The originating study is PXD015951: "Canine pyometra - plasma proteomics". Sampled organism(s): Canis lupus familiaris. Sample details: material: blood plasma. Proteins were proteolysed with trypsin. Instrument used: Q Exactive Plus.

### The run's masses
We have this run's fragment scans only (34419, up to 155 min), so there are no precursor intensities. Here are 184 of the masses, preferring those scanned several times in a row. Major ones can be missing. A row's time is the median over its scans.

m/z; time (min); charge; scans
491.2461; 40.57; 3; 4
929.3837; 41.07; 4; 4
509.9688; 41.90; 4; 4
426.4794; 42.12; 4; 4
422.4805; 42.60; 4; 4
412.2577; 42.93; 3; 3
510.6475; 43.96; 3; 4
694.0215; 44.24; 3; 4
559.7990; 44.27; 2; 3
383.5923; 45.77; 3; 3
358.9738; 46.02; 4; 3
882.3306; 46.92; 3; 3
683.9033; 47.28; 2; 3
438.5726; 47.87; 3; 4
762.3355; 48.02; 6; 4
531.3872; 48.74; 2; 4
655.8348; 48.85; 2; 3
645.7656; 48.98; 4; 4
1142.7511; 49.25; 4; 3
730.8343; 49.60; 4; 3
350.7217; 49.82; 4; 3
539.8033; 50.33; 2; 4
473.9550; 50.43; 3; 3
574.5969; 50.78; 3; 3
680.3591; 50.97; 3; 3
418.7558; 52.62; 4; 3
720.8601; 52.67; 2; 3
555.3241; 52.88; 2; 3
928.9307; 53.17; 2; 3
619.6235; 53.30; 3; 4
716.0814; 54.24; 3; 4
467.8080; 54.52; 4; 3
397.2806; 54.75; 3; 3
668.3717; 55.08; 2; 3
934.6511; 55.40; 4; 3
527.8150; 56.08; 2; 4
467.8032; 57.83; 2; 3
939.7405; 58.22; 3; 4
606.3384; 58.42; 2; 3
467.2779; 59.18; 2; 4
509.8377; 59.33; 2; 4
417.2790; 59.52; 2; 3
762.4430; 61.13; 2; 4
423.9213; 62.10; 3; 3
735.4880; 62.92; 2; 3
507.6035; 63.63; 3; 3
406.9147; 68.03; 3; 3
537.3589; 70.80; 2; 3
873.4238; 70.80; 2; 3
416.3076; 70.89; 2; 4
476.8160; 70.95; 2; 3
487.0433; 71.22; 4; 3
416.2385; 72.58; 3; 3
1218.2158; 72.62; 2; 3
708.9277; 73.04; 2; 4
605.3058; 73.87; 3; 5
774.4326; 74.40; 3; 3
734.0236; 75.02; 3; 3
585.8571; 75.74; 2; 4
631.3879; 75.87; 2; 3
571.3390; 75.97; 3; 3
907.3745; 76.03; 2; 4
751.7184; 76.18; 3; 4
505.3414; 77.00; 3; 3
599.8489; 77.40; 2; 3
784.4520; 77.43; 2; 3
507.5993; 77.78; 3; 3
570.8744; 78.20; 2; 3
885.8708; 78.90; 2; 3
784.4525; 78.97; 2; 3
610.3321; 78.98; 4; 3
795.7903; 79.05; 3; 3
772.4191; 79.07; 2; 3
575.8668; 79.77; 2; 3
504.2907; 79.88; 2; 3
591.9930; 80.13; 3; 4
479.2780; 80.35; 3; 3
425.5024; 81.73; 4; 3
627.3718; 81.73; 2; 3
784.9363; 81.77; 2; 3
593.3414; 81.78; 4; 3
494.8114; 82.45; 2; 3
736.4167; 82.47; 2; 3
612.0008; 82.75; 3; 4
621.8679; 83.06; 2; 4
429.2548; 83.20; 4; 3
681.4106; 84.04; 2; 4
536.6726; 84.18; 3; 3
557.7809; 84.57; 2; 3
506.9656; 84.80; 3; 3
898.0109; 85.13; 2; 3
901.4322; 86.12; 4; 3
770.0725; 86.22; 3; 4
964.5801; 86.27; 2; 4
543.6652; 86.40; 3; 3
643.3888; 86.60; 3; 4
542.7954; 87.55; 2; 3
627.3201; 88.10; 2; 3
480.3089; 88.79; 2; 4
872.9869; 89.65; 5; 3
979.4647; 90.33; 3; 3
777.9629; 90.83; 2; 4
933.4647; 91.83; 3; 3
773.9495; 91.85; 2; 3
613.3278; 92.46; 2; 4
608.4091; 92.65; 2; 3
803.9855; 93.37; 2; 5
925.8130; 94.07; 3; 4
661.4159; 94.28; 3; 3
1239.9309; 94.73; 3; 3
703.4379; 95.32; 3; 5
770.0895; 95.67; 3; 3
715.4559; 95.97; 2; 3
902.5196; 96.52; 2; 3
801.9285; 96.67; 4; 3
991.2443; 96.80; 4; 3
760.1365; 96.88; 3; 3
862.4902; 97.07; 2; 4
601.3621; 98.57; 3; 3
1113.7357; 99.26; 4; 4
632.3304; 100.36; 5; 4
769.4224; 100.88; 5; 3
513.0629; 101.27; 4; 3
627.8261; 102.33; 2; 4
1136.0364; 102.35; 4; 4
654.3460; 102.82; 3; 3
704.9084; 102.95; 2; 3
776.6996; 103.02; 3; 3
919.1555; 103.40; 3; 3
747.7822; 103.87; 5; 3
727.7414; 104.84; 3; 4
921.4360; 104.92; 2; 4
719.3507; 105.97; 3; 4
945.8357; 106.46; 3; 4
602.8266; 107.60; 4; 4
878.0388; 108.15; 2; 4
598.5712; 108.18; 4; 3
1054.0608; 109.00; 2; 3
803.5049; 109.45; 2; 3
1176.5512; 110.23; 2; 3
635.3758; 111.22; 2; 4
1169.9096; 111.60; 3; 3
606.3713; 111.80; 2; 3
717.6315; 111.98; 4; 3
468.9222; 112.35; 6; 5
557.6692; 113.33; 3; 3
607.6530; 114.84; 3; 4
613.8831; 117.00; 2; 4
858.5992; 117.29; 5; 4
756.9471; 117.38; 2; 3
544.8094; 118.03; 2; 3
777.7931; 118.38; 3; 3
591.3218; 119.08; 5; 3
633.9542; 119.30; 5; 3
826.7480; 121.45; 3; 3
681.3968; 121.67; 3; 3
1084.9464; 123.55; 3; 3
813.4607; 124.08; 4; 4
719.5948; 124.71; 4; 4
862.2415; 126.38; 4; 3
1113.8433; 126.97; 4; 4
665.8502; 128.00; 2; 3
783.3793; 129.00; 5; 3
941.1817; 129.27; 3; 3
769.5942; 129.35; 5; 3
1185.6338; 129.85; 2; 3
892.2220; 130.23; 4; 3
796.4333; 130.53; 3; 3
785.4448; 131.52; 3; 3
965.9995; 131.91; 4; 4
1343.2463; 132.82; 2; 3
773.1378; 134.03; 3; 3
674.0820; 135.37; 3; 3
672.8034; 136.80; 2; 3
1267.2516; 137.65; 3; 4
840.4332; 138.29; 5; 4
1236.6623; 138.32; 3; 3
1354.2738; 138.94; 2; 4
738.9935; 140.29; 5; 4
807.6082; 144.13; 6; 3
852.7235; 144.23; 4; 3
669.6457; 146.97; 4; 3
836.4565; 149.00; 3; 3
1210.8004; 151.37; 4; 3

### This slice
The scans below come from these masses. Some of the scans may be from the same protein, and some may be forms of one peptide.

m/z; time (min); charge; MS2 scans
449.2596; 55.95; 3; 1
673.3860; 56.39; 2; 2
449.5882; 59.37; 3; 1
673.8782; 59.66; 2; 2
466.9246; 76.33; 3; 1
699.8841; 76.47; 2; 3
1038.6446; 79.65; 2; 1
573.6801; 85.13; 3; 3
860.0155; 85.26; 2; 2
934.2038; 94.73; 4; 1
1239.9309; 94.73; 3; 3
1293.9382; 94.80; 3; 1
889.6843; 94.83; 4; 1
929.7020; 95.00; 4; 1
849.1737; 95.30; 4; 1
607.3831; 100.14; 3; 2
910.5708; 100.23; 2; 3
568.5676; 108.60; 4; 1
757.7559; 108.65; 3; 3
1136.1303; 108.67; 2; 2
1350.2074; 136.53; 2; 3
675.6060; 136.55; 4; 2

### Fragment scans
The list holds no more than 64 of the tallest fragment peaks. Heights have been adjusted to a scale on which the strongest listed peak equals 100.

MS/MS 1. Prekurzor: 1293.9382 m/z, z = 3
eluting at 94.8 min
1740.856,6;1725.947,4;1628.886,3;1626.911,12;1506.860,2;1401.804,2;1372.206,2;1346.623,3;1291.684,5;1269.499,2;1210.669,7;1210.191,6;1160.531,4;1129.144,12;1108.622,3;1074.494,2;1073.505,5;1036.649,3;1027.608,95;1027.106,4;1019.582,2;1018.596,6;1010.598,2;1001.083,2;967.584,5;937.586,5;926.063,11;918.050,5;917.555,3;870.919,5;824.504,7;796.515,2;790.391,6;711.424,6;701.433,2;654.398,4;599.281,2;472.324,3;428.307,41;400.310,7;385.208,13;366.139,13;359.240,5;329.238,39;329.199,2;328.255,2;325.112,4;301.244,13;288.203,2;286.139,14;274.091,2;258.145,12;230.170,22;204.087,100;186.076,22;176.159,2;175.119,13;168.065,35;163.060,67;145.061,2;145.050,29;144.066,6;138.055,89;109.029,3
Likeliest peptide: [TMT6plex]-VVPEGILVN[Glycan:HexNAc2Hex10]QTLAIR with an M+2 precursor [90%]
Assigned peaks: 175.119 [y1] | 288.203 [y2] | 359.240 [y3] | 472.324 [y4] | 701.433 [y6] | 329.238 [b1] | 428.307 [b2] | 654.398 [b4] | 711.424 [b5] | 824.504 [b6] | 937.586 [b7] | 1036.649 [b8] | 1010.598 [y9-NH3] | 301.244 [a1] | 400.310 [a2] | 796.515 [a6] | 138.055 [HexNAc fragment] | 144.066 [HexNAc fragment] | 168.065 [HexNAc-2H2O] | 186.076 [HexNAc-H2O] | 204.087 [HexNAc] | 366.139 [HexHexNAc] | 926.063 [Y0++] | 1129.144 [Y2++] | 230.170 [intact tag]

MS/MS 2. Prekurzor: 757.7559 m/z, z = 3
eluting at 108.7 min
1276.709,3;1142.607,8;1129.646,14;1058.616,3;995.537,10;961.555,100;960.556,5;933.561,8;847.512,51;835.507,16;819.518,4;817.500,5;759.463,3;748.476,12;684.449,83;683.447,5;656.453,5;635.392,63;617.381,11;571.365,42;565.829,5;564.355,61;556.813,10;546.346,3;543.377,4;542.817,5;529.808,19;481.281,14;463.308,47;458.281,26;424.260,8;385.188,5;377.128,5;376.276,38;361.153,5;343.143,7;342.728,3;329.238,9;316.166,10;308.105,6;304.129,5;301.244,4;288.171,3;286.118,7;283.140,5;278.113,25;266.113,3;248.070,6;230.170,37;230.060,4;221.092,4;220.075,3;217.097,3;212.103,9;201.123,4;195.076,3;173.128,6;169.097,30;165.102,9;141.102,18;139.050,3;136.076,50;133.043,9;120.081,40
Likeliest peptide: [TMT6plex]-VELLYNPAFC[Carbamidomethyl]SLATSK[TMT6plex] [99%]
Assigned peaks: 376.276 [y1] | 463.308 [y2] | 564.355 [y3] | 635.392 [y4] | 748.476 [y5] | 835.507 [y6] | 995.537 [y7] | 1142.607 [y8] | 329.238 [b1] | 458.281 [b2] | 571.365 [b3] | 684.449 [b4] | 847.512 [b5] | 961.555 [b6] | 1058.616 [b7] | 1129.646 [b8] | 1276.709 [b9] | 546.346 [y3-H2O] | 617.381 [y4-H2O] | 817.500 [y6-H2O] | 301.244 [a1] | 656.453 [a4] | 819.518 [a5] | 933.561 [a6] | 141.102 [PA-CO internal] | 169.097 [PA internal] | 173.128 [SL-CO internal] | 201.123 [SL internal] | 212.103 [NP internal] | 220.075 [C[Carbamidomethyl]S-CO internal] | 230.060 [C[Carbamidomethyl]S-H2O internal] | 248.070 [C[Carbamidomethyl]S internal] | 278.113 [YN internal] | 283.140 [NPA internal] | 308.105 [FC[Carbamidomethyl] internal] | 316.166 [PAF internal] | 343.143 [C[Carbamidomethyl]SL-H2O internal] | 361.153 [C[Carbamidomethyl]SL internal] | 120.081 [immonium F] | 133.043 [immonium C(cam)] | 136.076 [immonium Y] | 230.170 [intact tag]

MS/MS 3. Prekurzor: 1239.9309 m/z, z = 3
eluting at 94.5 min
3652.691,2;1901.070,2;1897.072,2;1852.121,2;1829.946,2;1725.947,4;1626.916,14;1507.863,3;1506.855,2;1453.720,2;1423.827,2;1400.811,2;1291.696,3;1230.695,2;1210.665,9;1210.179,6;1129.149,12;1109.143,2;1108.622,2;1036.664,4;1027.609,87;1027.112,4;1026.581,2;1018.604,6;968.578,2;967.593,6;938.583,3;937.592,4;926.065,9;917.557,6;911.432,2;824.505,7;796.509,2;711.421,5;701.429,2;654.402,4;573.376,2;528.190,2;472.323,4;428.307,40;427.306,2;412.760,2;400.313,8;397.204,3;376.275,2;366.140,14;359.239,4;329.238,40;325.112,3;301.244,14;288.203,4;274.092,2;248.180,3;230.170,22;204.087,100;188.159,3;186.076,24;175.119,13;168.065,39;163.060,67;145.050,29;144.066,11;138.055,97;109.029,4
Likeliest peptide: [TMT6plex]-VVPEGILVN[Glycan:HexNAc2Hex9]QTLAIR with an M+2 precursor [90%]
Assigned peaks: 175.119 [y1] | 288.203 [y2] | 359.239 [y3] | 472.323 [y4] | 573.376 [y5] | 701.429 [y6] | 1423.827 [y13] | 329.238 [b1] | 428.307 [b2] | 654.402 [b4] | 711.421 [b5] | 824.505 [b6] | 937.592 [b7] | 1036.664 [b8] | 301.244 [a1] | 400.313 [a2] | 796.509 [a6] | 138.055 [HexNAc fragment] | 144.066 [HexNAc fragment] | 168.065 [HexNAc-2H2O] | 186.076 [HexNAc-H2O] | 204.087 [HexNAc] | 366.140 [HexHexNAc] | 528.190 [Hex2HexNAc] | 926.065 [Y0++] | 1129.149 [Y2++] | 1210.179 [Y3++] | 230.170 [intact tag]

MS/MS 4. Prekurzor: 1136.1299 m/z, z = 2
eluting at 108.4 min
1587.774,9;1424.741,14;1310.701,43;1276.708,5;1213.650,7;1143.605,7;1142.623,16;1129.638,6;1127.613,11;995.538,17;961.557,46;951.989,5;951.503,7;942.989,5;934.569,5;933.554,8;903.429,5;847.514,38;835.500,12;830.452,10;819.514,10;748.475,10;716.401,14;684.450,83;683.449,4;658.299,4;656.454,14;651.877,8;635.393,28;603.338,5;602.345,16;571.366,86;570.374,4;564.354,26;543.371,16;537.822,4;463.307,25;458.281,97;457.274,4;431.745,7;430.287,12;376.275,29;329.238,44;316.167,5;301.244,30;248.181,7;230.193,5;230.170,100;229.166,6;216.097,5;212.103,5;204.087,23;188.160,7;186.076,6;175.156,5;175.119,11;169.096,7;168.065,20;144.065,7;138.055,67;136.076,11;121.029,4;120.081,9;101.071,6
Same neutral mass as scan 2, in a different charge state and at about the same time. Shared peaks include scan 2's b9, y1, y2, y3, y4, y5, y6 and y7.
Likeliest peptide: [TMT6plex]-VELLYNPAFC[Carbamidomethyl]SLATSK[TMT6plex] [99%]
Assigned peaks: 376.275 [y1] | 463.307 [y2] | 564.354 [y3] | 635.393 [y4] | 748.475 [y5] | 835.500 [y6] | 995.538 [y7] | 1213.650 [y9] | 1310.701 [y10] | 1424.741 [y11] | 329.238 [b1] | 458.281 [b2] | 571.366 [b3] | 684.450 [b4] | 847.514 [b5] | 961.557 [b6] | 1129.638 [b8] | 1276.708 [b9] | 301.244 [a1] | 430.287 [a2] | 543.371 [a3] | 656.454 [a4] | 819.514 [a5] | 933.554 [a6] | 1127.613 [precursor-NH3++] | 169.096 [PA internal] | 212.103 [NP internal] | 316.167 [PAF internal] | 120.081 [immonium F] | 136.076 [immonium Y] | 230.170 [intact tag]

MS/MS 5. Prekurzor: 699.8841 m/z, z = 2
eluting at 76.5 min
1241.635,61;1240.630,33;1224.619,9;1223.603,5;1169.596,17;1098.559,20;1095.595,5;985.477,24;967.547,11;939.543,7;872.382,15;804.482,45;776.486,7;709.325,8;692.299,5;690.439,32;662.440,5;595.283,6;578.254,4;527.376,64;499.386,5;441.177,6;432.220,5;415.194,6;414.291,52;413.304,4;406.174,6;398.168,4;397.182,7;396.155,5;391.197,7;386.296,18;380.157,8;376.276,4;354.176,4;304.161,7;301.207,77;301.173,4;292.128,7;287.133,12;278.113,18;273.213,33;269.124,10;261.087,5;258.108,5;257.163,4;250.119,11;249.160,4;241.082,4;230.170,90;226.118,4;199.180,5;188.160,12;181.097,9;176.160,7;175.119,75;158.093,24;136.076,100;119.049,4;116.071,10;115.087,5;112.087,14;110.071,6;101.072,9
Likeliest peptide: [TMT6plex]-AILYNYQER [99%]
Assigned peaks: 175.119 [y1] | 304.161 [y2] | 432.220 [y3] | 595.283 [y4] | 709.325 [y5] | 872.382 [y6] | 985.477 [y7] | 1098.559 [y8] | 301.207 [b1] | 414.291 [b2] | 527.376 [b3] | 690.439 [b4] | 804.482 [b5] | 967.547 [b6] | 1095.595 [b7] | 158.093 [y1-NH3] | 287.133 [y2-NH3] | 415.194 [y3-NH3] | 578.254 [y4-NH3] | 692.299 [y5-NH3] | 273.213 [a1] | 386.296 [a2] | 662.440 [a4] | 776.486 [a5] | 939.543 [a6] | 250.119 [YN-CO internal] | 258.108 [QE internal] | 278.113 [YN internal] | 292.128 [YQ internal] | 391.197 [LYN internal] | 406.174 [NYQ internal] | 441.177 [YNY internal] | 101.072 [immonium Q] | 112.087 [immonium R-NH3] | 136.076 [immonium Y] | 230.170 [intact tag]

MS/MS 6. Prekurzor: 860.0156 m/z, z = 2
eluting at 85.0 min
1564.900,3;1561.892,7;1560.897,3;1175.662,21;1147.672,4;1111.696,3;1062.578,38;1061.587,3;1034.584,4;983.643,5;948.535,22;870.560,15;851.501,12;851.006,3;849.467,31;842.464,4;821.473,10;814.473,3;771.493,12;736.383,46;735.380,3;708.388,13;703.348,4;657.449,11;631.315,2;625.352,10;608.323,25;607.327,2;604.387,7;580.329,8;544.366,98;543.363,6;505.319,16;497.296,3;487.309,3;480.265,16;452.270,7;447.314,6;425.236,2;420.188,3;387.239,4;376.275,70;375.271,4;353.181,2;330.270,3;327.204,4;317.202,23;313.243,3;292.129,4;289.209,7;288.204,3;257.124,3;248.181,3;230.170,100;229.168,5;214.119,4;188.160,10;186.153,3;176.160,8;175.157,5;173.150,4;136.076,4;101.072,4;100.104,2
Likeliest peptide: [TMT6plex]-SYQQIVNIPAK[TMT6plex] [99%]
Assigned peaks: 376.275 [y1] | 447.314 [y2] | 544.366 [y3] | 657.449 [y4] | 771.493 [y5] | 870.560 [y6] | 983.643 [y7] | 1111.696 [y8] | 317.202 [b1] | 480.265 [b2] | 608.323 [b3] | 736.383 [b4] | 849.467 [b5] | 948.535 [b6] | 1062.578 [b7] | 1175.662 [b8] | 289.209 [a1] | 452.270 [a2] | 580.329 [a3] | 708.388 [a4] | 821.473 [a5] | 1034.584 [a7] | 1147.672 [a8] | 851.006 [precursor-H2O++] | 851.501 [precursor-NH3++] | 214.119 [VN internal] | 257.124 [QQ internal] | 292.129 [YQ internal] | 327.204 [IVN internal] | 420.188 [YQQ internal] | 101.072 [immonium Q] | 136.076 [immonium Y] | 230.170 [intact tag]

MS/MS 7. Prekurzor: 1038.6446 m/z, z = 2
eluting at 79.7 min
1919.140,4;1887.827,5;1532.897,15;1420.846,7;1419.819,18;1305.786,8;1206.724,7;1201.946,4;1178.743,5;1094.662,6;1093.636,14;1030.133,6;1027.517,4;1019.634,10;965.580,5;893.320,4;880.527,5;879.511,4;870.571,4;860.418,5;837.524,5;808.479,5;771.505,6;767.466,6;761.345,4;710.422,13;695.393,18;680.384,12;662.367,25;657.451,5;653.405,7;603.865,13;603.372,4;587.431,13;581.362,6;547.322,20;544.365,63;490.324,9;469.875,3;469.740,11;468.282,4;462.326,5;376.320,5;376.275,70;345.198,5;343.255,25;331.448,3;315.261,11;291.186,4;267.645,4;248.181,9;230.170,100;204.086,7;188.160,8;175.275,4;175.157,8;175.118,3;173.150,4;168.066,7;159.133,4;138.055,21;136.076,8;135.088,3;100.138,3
Relative to scan 6, the neutral mass is about 357.26 Da heavier. The peaks in common include scan 6's y1, y3, y4, y5 and y6. Moved by the same mass: that scan's b2 to 837.524 (b3 here), b3 to 965.580 (b4 here), b4 to 1093.636 (b5 here), b5 to 1206.724 (b6 here), b6 to 1305.786 (b7 here).
Likeliest peptide: [TMT6plex]-K[TMT6plex]SYQQIVNIPAK[TMT6plex] [99%]
Assigned peaks: 376.275 [y1] | 544.365 [y3] | 657.451 [y4] | 771.505 [y5] | 870.571 [y6] | 587.431 [b1] | 837.524 [b3] | 965.580 [b4] | 1093.636 [b5] | 1206.724 [b6] | 603.865 [b6++] | 1305.786 [b7] | 653.405 [b7++] | 1419.819 [b8] | 710.422 [b8++] | 1532.897 [b9] | 1094.662 [y8-NH3] | 1030.133 [precursor-NH3++] | 136.076 [immonium Y] | 230.170 [intact tag]

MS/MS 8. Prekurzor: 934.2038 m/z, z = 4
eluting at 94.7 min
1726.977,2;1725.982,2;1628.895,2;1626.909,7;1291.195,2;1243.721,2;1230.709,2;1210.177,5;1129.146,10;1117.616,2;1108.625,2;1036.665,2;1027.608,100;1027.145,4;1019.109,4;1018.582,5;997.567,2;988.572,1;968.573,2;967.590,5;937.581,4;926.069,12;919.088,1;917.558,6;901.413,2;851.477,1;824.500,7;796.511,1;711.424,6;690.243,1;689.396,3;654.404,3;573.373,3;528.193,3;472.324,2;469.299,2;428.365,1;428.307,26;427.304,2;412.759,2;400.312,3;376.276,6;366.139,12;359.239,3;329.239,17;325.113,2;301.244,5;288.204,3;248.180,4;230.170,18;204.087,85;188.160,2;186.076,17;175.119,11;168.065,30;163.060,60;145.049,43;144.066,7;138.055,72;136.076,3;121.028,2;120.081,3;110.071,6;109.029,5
Likeliest peptide: [TMT6plex]-VVPEGILVNQTLAIR with an N-glycan of about 1882 Da, composition not settled, taking the precursor as the M+1 isotope peak [90%]
Assigned peaks: 175.119 [y1] | 288.204 [y2] | 359.239 [y3] | 472.324 [y4] | 573.373 [y5] | 329.239 [b1] | 428.307 [b2] | 654.404 [b4] | 711.424 [b5] | 824.500 [b6] | 937.581 [b7] | 1036.665 [b8] | 301.244 [a1] | 400.312 [a2] | 796.511 [a6] | 138.055 [HexNAc fragment] | 144.066 [HexNAc fragment] | 168.065 [HexNAc-2H2O] | 186.076 [HexNAc-H2O] | 204.087 [HexNAc] | 366.139 [HexHexNAc] | 528.193 [Hex2HexNAc] | 926.069 [Y0++] | 1129.146 [Y2++] | 1210.177 [Y3++] | 1291.195 [Y4++] | 230.170 [intact tag]

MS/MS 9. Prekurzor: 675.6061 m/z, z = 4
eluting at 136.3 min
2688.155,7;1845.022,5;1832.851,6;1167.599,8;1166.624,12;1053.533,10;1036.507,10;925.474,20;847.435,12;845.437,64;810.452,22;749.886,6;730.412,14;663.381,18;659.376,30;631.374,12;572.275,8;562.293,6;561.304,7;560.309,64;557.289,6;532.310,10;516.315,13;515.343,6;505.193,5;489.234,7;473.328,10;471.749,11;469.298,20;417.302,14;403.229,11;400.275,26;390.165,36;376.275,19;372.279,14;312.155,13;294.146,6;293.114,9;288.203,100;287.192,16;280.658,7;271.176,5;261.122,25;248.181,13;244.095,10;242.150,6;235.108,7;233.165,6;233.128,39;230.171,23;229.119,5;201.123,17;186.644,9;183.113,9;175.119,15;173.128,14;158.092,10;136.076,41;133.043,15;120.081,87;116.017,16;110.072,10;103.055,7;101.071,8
Likeliest peptide: [TMT6plex]-GIC[Carbamidomethyl]VADPYEVTVLQDFFIDLR [99%]
Assigned peaks: 175.119 [y1] | 288.203 [y2] | 403.229 [y3] | 516.315 [y4] | 663.381 [y5] | 810.452 [y6] | 925.474 [y7] | 1053.533 [y8] | 1166.624 [y9] | 287.192 [b1] | 400.275 [b2] | 560.309 [b3] | 659.376 [b4] | 730.412 [b5] | 845.437 [b6] | 158.092 [y1-NH3] | 271.176 [y2-NH3] | 1036.507 [y8-NH3] | 372.279 [a2] | 532.310 [a3] | 173.128 [VT-CO internal] | 183.113 [VT-H2O internal] | 201.123 [VT internal] | 229.119 [EV internal] | 233.128 [PY-CO internal] | 242.150 [LQ internal] | 244.095 [QD internal] | 261.122 [PY internal] | 293.114 [YE internal] | 390.165 [PYE internal] | 489.234 [PYEV internal] | 505.193 [DPYE internal] | 101.071 [immonium Q] | 120.081 [immonium F] | 133.043 [immonium C(cam)] | 136.076 [immonium Y] | 230.171 [intact tag]

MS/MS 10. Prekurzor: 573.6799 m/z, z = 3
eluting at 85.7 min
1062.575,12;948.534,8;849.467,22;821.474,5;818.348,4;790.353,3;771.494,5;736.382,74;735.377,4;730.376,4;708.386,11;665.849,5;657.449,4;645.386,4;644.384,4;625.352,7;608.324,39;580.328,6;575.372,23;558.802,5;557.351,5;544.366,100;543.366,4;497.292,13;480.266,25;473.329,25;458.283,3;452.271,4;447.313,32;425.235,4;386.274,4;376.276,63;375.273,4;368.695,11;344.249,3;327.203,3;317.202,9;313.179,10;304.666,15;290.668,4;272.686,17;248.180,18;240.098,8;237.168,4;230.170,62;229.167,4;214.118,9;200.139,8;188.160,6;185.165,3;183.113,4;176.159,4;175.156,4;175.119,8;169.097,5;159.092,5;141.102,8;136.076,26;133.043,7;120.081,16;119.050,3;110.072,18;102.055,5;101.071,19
The same neutral mass as scan 6, in a different charge state. Shared peaks include that scan's b5, b6, b7, y1, y2, y3, y4 and y5.
Likeliest peptide: [TMT6plex]-SYQQIVNIPAK[TMT6plex] [99%]
Assigned peaks: 376.276 [y1] | 447.313 [y2] | 544.366 [y3] | 272.686 [y3++] | 657.449 [y4] | 771.494 [y5] | 317.202 [b1] | 480.266 [b2] | 608.324 [b3] | 736.382 [b4] | 849.467 [b5] | 948.534 [b6] | 1062.575 [b7] | 452.271 [a2] | 580.328 [a3] | 708.386 [a4] | 821.474 [a5] | 141.102 [PA-CO internal] | 169.097 [PA internal] | 214.118 [VN internal] | 327.203 [IVN internal] | 101.071 [immonium Q] | 136.076 [immonium Y] | 230.170 [intact tag]

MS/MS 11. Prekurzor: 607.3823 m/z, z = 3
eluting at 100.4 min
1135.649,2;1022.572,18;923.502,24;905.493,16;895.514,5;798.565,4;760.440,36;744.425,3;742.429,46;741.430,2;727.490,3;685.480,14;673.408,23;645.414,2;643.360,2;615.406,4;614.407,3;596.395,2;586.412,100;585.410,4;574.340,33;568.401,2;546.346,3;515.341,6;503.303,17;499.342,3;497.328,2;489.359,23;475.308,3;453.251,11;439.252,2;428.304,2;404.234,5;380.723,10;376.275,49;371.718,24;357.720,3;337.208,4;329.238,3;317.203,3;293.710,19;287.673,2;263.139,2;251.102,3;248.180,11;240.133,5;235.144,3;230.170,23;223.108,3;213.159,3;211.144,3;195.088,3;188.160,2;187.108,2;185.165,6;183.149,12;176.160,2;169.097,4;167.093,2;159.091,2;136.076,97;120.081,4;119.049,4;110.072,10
Likeliest peptide: [TMT6plex]-SSVAVSYVIVPLK[TMT6plex] [99%]
Assigned peaks: 376.275 [y1] | 489.359 [y2] | 586.412 [y3] | 293.710 [y3++] | 685.480 [y4] | 798.565 [y5] | 317.203 [b1] | 404.234 [b2] | 503.303 [b3] | 574.340 [b4] | 673.408 [b5] | 760.440 [b6] | 923.502 [b7] | 1022.572 [b8] | 1135.649 [b9] | 568.401 [y3-H2O] | 742.429 [b6-H2O] | 905.493 [b7-H2O] | 475.308 [a3] | 546.346 [a4] | 645.414 [a5] | 895.514 [a7] | 169.097 [SV-H2O internal] | 183.149 [PL-CO internal] | 185.165 [VI-CO internal] | 187.108 [SV internal] | 211.144 [PL internal] | 213.159 [VI internal] | 223.108 [SY-CO internal] | 235.144 [YV-CO internal] | 251.102 [SY internal] | 263.139 [YV internal] | 136.076 [immonium Y] | 230.170 [intact tag]

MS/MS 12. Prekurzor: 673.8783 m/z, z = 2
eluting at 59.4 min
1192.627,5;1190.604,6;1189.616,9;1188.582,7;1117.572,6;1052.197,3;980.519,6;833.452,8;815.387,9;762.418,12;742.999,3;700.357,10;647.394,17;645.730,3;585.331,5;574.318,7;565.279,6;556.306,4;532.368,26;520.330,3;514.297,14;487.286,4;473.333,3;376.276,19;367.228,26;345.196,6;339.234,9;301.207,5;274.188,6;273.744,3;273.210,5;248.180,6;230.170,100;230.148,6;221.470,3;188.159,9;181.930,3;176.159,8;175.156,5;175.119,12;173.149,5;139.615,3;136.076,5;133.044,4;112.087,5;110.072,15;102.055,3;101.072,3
Likeliest peptide: [TMT6plex]-HFAN[Deamidated]DGVK[TMT6plex] [99%]
Assigned peaks: 376.276 [y1] | 532.368 [y3] | 647.394 [y4] | 762.418 [y5] | 833.452 [y6] | 980.519 [y7] | 367.228 [b1] | 514.297 [b2] | 585.331 [b3] | 700.357 [b4] | 815.387 [b5] | 339.234 [a1] | 110.072 [immonium H] | 230.170 [intact tag]

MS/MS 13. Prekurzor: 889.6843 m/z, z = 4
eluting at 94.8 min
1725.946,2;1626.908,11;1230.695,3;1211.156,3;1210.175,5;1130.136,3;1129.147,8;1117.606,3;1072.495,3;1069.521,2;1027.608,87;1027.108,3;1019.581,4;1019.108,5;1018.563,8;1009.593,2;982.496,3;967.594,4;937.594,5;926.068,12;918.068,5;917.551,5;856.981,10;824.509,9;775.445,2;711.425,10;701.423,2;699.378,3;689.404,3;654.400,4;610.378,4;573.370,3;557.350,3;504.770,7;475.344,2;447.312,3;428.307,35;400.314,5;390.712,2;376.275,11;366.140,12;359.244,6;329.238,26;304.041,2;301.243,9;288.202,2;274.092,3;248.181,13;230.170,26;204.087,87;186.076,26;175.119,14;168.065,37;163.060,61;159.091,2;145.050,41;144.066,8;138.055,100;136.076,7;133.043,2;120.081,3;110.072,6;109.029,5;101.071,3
Likeliest peptide: [TMT6plex]-VVPEGILVN[Glycan:HexNAc2Hex8]QTLAIR with an M+2 precursor [90%]
Assigned peaks: 175.119 [y1] | 288.202 [y2] | 359.244 [y3] | 573.370 [y5] | 701.423 [y6] | 329.238 [b1] | 428.307 [b2] | 654.400 [b4] | 711.425 [b5] | 824.509 [b6] | 937.594 [b7] | 301.243 [a1] | 400.314 [a2] | 138.055 [HexNAc fragment] | 144.066 [HexNAc fragment] | 168.065 [HexNAc-2H2O] | 186.076 [HexNAc-H2O] | 204.087 [HexNAc] | 366.140 [HexHexNAc] | 926.068 [Y0++] | 1129.147 [Y2++] | 1210.175 [Y3++] | 101.071 [immonium Q] | 230.170 [intact tag]

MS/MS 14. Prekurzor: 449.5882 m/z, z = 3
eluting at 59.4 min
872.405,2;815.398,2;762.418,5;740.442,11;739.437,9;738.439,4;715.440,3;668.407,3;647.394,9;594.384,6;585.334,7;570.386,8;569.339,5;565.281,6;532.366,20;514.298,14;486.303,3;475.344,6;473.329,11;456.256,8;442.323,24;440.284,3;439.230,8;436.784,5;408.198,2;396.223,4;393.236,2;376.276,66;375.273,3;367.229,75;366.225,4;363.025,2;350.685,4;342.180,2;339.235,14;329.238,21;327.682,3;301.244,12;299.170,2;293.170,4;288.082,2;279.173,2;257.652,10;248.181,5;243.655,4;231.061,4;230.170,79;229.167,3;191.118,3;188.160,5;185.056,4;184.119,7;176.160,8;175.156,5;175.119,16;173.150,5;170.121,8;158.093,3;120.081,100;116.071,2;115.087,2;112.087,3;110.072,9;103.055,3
The same neutral mass as scan 12, in a different charge state and at about the same time. The peaks in common include scan 12's b1, b2, b3, y1, y3, y4 and y5.
Likeliest peptide: [TMT6plex]-HFAN[Deamidated]DGVK[TMT6plex] [99%]
Assigned peaks: 376.276 [y1] | 475.344 [y2] | 532.366 [y3] | 647.394 [y4] | 762.418 [y5] | 367.229 [b1] | 184.119 [b1++] | 514.298 [b2] | 257.652 [b2++] | 585.334 [b3] | 293.170 [b3++] | 350.685 [b4++] | 408.198 [b5++] | 872.405 [b6] | 339.235 [a1] | 486.303 [a2] | 231.061 [N[Deamidated]D internal] | 288.082 [N[Deamidated]DG internal] | 110.072 [immonium H] | 120.081 [immonium F] | 230.170 [intact tag]

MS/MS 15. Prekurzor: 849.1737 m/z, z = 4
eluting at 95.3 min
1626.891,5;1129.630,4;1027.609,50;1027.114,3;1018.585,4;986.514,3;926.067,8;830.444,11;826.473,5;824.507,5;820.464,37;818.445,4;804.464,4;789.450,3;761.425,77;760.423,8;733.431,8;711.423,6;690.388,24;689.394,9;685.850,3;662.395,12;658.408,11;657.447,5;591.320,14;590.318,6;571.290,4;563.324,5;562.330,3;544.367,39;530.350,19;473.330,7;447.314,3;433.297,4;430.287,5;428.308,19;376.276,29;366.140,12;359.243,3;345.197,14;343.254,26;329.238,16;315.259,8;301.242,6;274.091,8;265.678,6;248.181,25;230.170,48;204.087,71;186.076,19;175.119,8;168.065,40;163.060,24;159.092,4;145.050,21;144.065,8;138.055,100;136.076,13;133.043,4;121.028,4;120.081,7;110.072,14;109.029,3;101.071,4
Likeliest peptide: unidentified

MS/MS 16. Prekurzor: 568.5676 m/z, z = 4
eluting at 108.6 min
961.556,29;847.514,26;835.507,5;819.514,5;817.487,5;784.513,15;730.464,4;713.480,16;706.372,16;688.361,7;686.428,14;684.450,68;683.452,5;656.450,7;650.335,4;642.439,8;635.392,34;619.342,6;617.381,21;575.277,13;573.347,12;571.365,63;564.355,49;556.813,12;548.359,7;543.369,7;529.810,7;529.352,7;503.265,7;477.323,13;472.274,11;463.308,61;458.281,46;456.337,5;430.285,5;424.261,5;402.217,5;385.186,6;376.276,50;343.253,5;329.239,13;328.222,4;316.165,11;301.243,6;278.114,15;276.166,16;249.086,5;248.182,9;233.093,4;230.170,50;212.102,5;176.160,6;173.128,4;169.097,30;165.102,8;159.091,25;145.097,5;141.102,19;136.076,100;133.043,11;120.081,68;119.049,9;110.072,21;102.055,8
The same neutral mass as scan 4, in a different charge state and at about the same time. Recurring here: that scan's b4, b5, b6, y1, y2, y3, y4 and y6.
Likeliest peptide: [TMT6plex]-VELLYNPAFC[Carbamidomethyl]SLATSK[TMT6plex] [99%]
Assigned peaks: 376.276 [y1] | 463.308 [y2] | 564.355 [y3] | 635.392 [y4] | 835.507 [y6] | 329.239 [b1] | 458.281 [b2] | 571.365 [b3] | 684.450 [b4] | 847.514 [b5] | 961.556 [b6] | 617.381 [y4-H2O] | 730.464 [y5-H2O] | 301.243 [a1] | 430.285 [a2] | 543.369 [a3] | 656.450 [a4] | 819.514 [a5] | 141.102 [PA-CO internal] | 169.097 [PA internal] | 212.102 [NP internal] | 278.114 [YN internal] | 316.165 [PAF internal] | 102.055 [immonium E] | 120.081 [immonium F] | 133.043 [immonium C(cam)] | 136.076 [immonium Y] | 230.170 [intact tag]

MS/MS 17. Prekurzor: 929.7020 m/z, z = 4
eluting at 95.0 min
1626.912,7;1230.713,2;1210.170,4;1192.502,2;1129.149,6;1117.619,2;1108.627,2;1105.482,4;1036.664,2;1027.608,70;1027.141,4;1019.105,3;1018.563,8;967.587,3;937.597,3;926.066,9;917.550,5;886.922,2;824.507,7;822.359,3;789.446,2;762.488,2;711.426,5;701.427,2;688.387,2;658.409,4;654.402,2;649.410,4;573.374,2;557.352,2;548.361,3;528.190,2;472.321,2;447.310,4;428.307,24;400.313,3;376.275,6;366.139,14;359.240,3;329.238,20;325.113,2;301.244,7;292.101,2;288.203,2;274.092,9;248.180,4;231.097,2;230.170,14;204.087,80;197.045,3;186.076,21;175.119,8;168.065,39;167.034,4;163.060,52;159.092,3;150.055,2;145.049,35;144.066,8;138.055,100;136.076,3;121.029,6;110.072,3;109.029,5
Likeliest peptide: [TMT6plex]-VVPEGILVNQTLAIR, glycosylated (about 1865 Da of glycan, composition uncertain) [90%]
Assigned peaks: 175.119 [y1] | 288.203 [y2] | 359.240 [y3] | 472.321 [y4] | 573.374 [y5] | 701.427 [y6] | 329.238 [b1] | 428.307 [b2] | 654.402 [b4] | 711.426 [b5] | 824.507 [b6] | 937.597 [b7] | 1036.664 [b8] | 301.244 [a1] | 400.313 [a2] | 138.055 [HexNAc fragment] | 144.066 [HexNAc fragment] | 168.065 [HexNAc-2H2O] | 186.076 [HexNAc-H2O] | 204.087 [HexNAc] | 366.139 [HexHexNAc] | 528.190 [Hex2HexNAc] | 926.066 [Y0++] | 1129.149 [Y2++] | 1210.170 [Y3++] | 230.170 [intact tag]

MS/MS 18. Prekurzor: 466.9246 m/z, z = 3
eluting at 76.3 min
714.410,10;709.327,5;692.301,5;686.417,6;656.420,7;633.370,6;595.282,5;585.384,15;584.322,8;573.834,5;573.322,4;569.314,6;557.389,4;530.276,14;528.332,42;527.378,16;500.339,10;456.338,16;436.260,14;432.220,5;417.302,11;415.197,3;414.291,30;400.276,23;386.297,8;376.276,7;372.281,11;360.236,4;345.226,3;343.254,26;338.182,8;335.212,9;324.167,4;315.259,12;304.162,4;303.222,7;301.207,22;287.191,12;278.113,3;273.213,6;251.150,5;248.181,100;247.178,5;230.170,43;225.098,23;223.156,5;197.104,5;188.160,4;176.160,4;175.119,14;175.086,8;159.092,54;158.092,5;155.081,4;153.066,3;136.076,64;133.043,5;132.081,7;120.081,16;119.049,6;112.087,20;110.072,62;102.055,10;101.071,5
The same neutral mass as scan 5, at another charge and at about the same time. Shared peaks include that scan's b1, b2, b3, y1, y2, y3, y4 and y5.
Likeliest peptide: [TMT6plex]-AILYNYQER [99%]
Assigned peaks: 175.119 [y1] | 304.162 [y2] | 432.220 [y3] | 595.282 [y4] | 709.327 [y5] | 301.207 [b1] | 414.291 [b2] | 527.378 [b3] | 158.092 [y1-NH3] | 415.197 [y3-NH3] | 692.301 [y5-NH3] | 273.213 [a1] | 386.297 [a2] | 101.071 [immonium Q] | 102.055 [immonium E] | 112.087 [immonium R-NH3] | 136.076 [immonium Y] | 230.170 [intact tag]

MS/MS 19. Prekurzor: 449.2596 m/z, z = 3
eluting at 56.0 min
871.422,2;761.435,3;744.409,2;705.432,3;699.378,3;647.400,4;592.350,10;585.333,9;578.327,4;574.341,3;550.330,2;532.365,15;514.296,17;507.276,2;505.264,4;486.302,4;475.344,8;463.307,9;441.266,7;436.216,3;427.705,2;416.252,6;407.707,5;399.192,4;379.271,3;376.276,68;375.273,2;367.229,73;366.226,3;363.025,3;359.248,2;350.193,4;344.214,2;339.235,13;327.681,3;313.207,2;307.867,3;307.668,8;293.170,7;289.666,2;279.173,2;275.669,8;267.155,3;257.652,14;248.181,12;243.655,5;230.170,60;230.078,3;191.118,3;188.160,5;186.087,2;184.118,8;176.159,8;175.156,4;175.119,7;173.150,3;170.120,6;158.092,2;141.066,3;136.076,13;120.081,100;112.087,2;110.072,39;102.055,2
Relative to scan 12, this peptide measures about 0.99 Da lighter. The peaks in common include that scan's b1, b2, b3, y1 and y3. Moved by the same mass: scan 12's b4 to 699.378, y5 to 761.435.
Likeliest peptide: [TMT6plex]-HFANDGVK[TMT6plex] [99%]
Assigned peaks: 376.276 [y1] | 475.344 [y2] | 532.365 [y3] | 761.435 [y5] | 367.229 [b1] | 184.118 [b1++] | 514.296 [b2] | 257.652 [b2++] | 585.333 [b3] | 293.170 [b3++] | 699.378 [b4] | 350.193 [b4++] | 407.707 [b5++] | 871.422 [b6] | 436.216 [b6++] | 359.248 [y1-NH3] | 744.409 [y5-NH3] | 399.192 [b5-NH3++] | 427.705 [b6-NH3++] | 339.235 [a1] | 486.302 [a2] | 158.092 [AN-CO internal] | 186.087 [AN internal] | 230.078 [ND internal] | 110.072 [immonium H] | 120.081 [immonium F] | 230.170 [intact tag]

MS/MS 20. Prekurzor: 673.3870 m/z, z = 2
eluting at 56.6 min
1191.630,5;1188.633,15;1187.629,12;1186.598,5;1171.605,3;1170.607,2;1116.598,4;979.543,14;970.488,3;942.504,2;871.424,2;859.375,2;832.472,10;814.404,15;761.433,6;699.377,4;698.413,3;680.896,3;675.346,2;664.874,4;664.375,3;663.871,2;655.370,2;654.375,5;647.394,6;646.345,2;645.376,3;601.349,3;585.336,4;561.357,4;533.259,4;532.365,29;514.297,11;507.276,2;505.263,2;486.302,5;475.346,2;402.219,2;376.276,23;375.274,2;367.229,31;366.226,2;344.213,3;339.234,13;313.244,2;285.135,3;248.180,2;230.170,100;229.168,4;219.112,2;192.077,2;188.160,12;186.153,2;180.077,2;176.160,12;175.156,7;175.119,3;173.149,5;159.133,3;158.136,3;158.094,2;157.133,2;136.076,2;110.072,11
The same neutral mass as scan 19, in a different charge state. Shared peaks include scan 19's b2, b3, b4, b6, y1, y2, y3 and y5.
Likeliest peptide: [TMT6plex]-HFANDGVK[TMT6plex] [99%]
Assigned peaks: 376.276 [y1] | 475.346 [y2] | 532.365 [y3] | 647.394 [y4] | 761.433 [y5] | 832.472 [y6] | 979.543 [y7] | 367.229 [b1] | 514.297 [b2] | 585.336 [b3] | 699.377 [b4] | 814.404 [b5] | 871.424 [b6] | 970.488 [b7] | 339.234 [a1] | 486.302 [a2] | 942.504 [a7] | 664.375 [precursor-H2O++] | 664.874 [precursor-NH3++] | 219.112 [FA internal] | 110.072 [immonium H] | 230.170 [intact tag]

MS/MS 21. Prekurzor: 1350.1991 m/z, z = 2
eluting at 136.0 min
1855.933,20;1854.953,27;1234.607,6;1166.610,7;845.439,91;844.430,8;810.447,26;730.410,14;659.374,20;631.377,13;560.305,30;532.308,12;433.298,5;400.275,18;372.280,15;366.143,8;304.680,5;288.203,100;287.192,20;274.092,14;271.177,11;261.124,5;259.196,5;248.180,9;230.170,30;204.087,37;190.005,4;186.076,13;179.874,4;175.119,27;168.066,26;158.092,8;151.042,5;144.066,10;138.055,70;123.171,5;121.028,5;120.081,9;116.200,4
The same neutral mass as scan 9, at another charge and at about the same time. The peaks in common include that scan's b3, b4, b5, b6, y1, y2, y6 and y9.
Likeliest peptide: [TMT6plex]-GIC[Carbamidomethyl]VADPYEVTVLQDFFIDLR [99%]
Assigned peaks: 175.119 [y1] | 288.203 [y2] | 810.447 [y6] | 1166.610 [y9] | 1854.953 [y15] | 287.192 [b1] | 400.275 [b2] | 560.305 [b3] | 659.374 [b4] | 730.410 [b5] | 845.439 [b6] | 1234.607 [b9] | 158.092 [y1-NH3] | 271.177 [y2-NH3] | 259.196 [a1] | 372.280 [a2] | 532.308 [a3] | 631.377 [a4] | 261.124 [PY internal] | 120.081 [immonium F] | 230.170 [intact tag]

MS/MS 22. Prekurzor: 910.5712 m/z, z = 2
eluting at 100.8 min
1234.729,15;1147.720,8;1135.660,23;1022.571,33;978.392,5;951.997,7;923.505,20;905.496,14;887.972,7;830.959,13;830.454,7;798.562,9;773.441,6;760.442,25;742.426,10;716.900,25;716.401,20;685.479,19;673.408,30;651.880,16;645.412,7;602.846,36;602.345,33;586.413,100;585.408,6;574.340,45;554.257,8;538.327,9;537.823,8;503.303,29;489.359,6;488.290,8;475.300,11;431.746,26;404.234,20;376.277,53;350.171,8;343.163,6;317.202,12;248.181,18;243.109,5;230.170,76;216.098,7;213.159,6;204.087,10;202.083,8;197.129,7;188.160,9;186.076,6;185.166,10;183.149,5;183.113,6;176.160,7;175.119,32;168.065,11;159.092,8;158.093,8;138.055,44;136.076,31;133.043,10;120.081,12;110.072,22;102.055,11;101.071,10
Same neutral mass as scan 11, in a different charge state and at about the same time. Recurring here: scan 11's b7, b8, b9, y1, y2, y3, y4 and y5.
Likeliest peptide: [TMT6plex]-SSVAVSYVIVPLK[TMT6plex] [99%]
Assigned peaks: 376.277 [y1] | 489.359 [y2] | 586.413 [y3] | 685.479 [y4] | 798.562 [y5] | 1147.720 [y8] | 317.202 [b1] | 404.234 [b2] | 503.303 [b3] | 574.340 [b4] | 673.408 [b5] | 760.442 [b6] | 923.505 [b7] | 1022.571 [b8] | 1135.660 [b9] | 1234.729 [b10] | 742.426 [b6-H2O] | 905.496 [b7-H2O] | 645.412 [a5] | 185.166 [VI-CO internal] | 197.129 [VP internal] | 213.159 [VI internal] | 350.171 [VSY internal] | 136.076 [immonium Y] | 230.170 [intact tag]

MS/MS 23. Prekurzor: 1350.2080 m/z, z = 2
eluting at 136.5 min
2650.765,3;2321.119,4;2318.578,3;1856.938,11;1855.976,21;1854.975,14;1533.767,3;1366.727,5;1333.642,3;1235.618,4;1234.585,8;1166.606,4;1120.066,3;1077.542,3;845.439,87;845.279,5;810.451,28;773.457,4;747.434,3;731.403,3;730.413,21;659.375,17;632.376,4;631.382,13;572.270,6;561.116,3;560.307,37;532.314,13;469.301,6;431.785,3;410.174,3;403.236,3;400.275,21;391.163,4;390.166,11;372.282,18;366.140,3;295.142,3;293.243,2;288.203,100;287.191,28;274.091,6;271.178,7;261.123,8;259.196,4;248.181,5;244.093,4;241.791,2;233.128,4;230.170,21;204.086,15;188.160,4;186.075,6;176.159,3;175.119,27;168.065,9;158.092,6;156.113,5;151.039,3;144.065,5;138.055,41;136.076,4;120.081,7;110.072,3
The same neutral mass as scan 9, at another charge and at about the same time. The peaks in common include scan 9's b4, b5, b6, y1, y2, y3, y6 and y9.
Likeliest peptide: [TMT6plex]-GIC[Carbamidomethyl]VADPYEVTVLQDFFIDLR [99%]
Assigned peaks: 175.119 [y1] | 288.203 [y2] | 403.236 [y3] | 810.451 [y6] | 1166.606 [y9] | 1366.727 [y11] | 1854.975 [y15] | 287.191 [b1] | 400.275 [b2] | 560.307 [b3] | 659.375 [b4] | 730.413 [b5] | 845.439 [b6] | 1234.585 [b9] | 1533.767 [b12] | 158.092 [y1-NH3] | 271.178 [y2-NH3] | 259.196 [a1] | 372.282 [a2] | 532.314 [a3] | 631.382 [a4] | 233.128 [PY-CO internal] | 244.093 [QD internal] | 261.123 [PY internal] | 295.142 [FF internal] | 390.166 [PYE internal] | 391.163 [QDF internal] | 410.174 [DFF internal] | 120.081 [immonium F] | 136.076 [immonium Y] | 230.170 [intact tag] | 1855.976 [y15 M+1]

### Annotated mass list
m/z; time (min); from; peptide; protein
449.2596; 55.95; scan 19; [TMT6plex]-HFANDGVK[TMT6plex]; Complement C3 (A0A8C0NYP3)
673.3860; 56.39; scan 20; [TMT6plex]-HFANDGVK[TMT6plex]; Complement C3 (A0A8C0NYP3)
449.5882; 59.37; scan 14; [TMT6plex]-HFAN[Deamidated]DGVK[TMT6plex]; Complement C3 (A0A8C0NYP3)
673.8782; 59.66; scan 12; [TMT6plex]-HFAN[Deamidated]DGVK[TMT6plex]; Complement C3 (A0A8C0NYP3)
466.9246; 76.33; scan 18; [TMT6plex]-AILYNYQER; Complement C3 (A0A8C0NYP3)
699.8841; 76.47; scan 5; [TMT6plex]-AILYNYQER; Complement C3 (A0A8C0NYP3)
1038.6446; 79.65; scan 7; [TMT6plex]-K[TMT6plex]SYQQIVNIPAK[TMT6plex]; Complement C3 (A0A8C0NYP3)
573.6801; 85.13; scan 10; [TMT6plex]-SYQQIVNIPAK[TMT6plex]; Complement C3 (A0A8C0NYP3)
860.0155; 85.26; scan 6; [TMT6plex]-SYQQIVNIPAK[TMT6plex]; Complement C3 (A0A8C0NYP3)
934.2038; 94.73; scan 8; [TMT6plex]-VVPEGILVNQTLAIR carrying about 1882 Da of N-glycan of unsettled composition, taking the precursor as the M+1 isotope peak; Complement C3 (A0A8C0NYP3)
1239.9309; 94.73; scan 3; [TMT6plex]-VVPEGILVN[Glycan:HexNAc2Hex9]QTLAIR with an M+2 precursor; Complement C3 (A0A8C0NYP3)
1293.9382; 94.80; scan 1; [TMT6plex]-VVPEGILVN[Glycan:HexNAc2Hex10]QTLAIR with an M+2 precursor; Complement C3 (A0A8C0NYP3)
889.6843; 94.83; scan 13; [TMT6plex]-VVPEGILVN[Glycan:HexNAc2Hex8]QTLAIR with an M+2 precursor; Complement C3 (A0A8C0NYP3)
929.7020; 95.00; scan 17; [TMT6plex]-VVPEGILVNQTLAIR carrying about 1865 Da of N-glycan of unsettled composition; Complement C3 (A0A8C0NYP3)
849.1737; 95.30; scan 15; unassigned; -
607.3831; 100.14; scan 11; [TMT6plex]-SSVAVSYVIVPLK[TMT6plex]; Complement C3 (A0A8C0NYP3)
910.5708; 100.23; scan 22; [TMT6plex]-SSVAVSYVIVPLK[TMT6plex]; Complement C3 (A0A8C0NYP3)
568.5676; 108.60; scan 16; [TMT6plex]-VELLYNPAFC[Carbamidomethyl]SLATSK[TMT6plex]; Complement C3 (A0A8C0NYP3)
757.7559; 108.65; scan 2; [TMT6plex]-VELLYNPAFC[Carbamidomethyl]SLATSK[TMT6plex]; Complement C3 (A0A8C0NYP3)
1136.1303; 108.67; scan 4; [TMT6plex]-VELLYNPAFC[Carbamidomethyl]SLATSK[TMT6plex]; Complement C3 (A0A8C0NYP3)
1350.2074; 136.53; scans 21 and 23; [TMT6plex]-GIC[Carbamidomethyl]VADPYEVTVLQDFFIDLR; Complement C3 (A0A8C0NYP3)
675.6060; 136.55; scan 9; [TMT6plex]-GIC[Carbamidomethyl]VADPYEVTVLQDFFIDLR; Complement C3 (A0A8C0NYP3)

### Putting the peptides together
- Scans 1, 2, 3, 4, 5, 6, 7, 8, 9, 10, 11, 12, 13, 14, 16, 17, 18, 19, 20, 21, 22 and 23: 8 peptides of Complement C3 (C3, A0A8C0NYP3). These scans cover residues 864-884, 899-907, 914-954, 969-976 and 981-995 of its 1713 residues.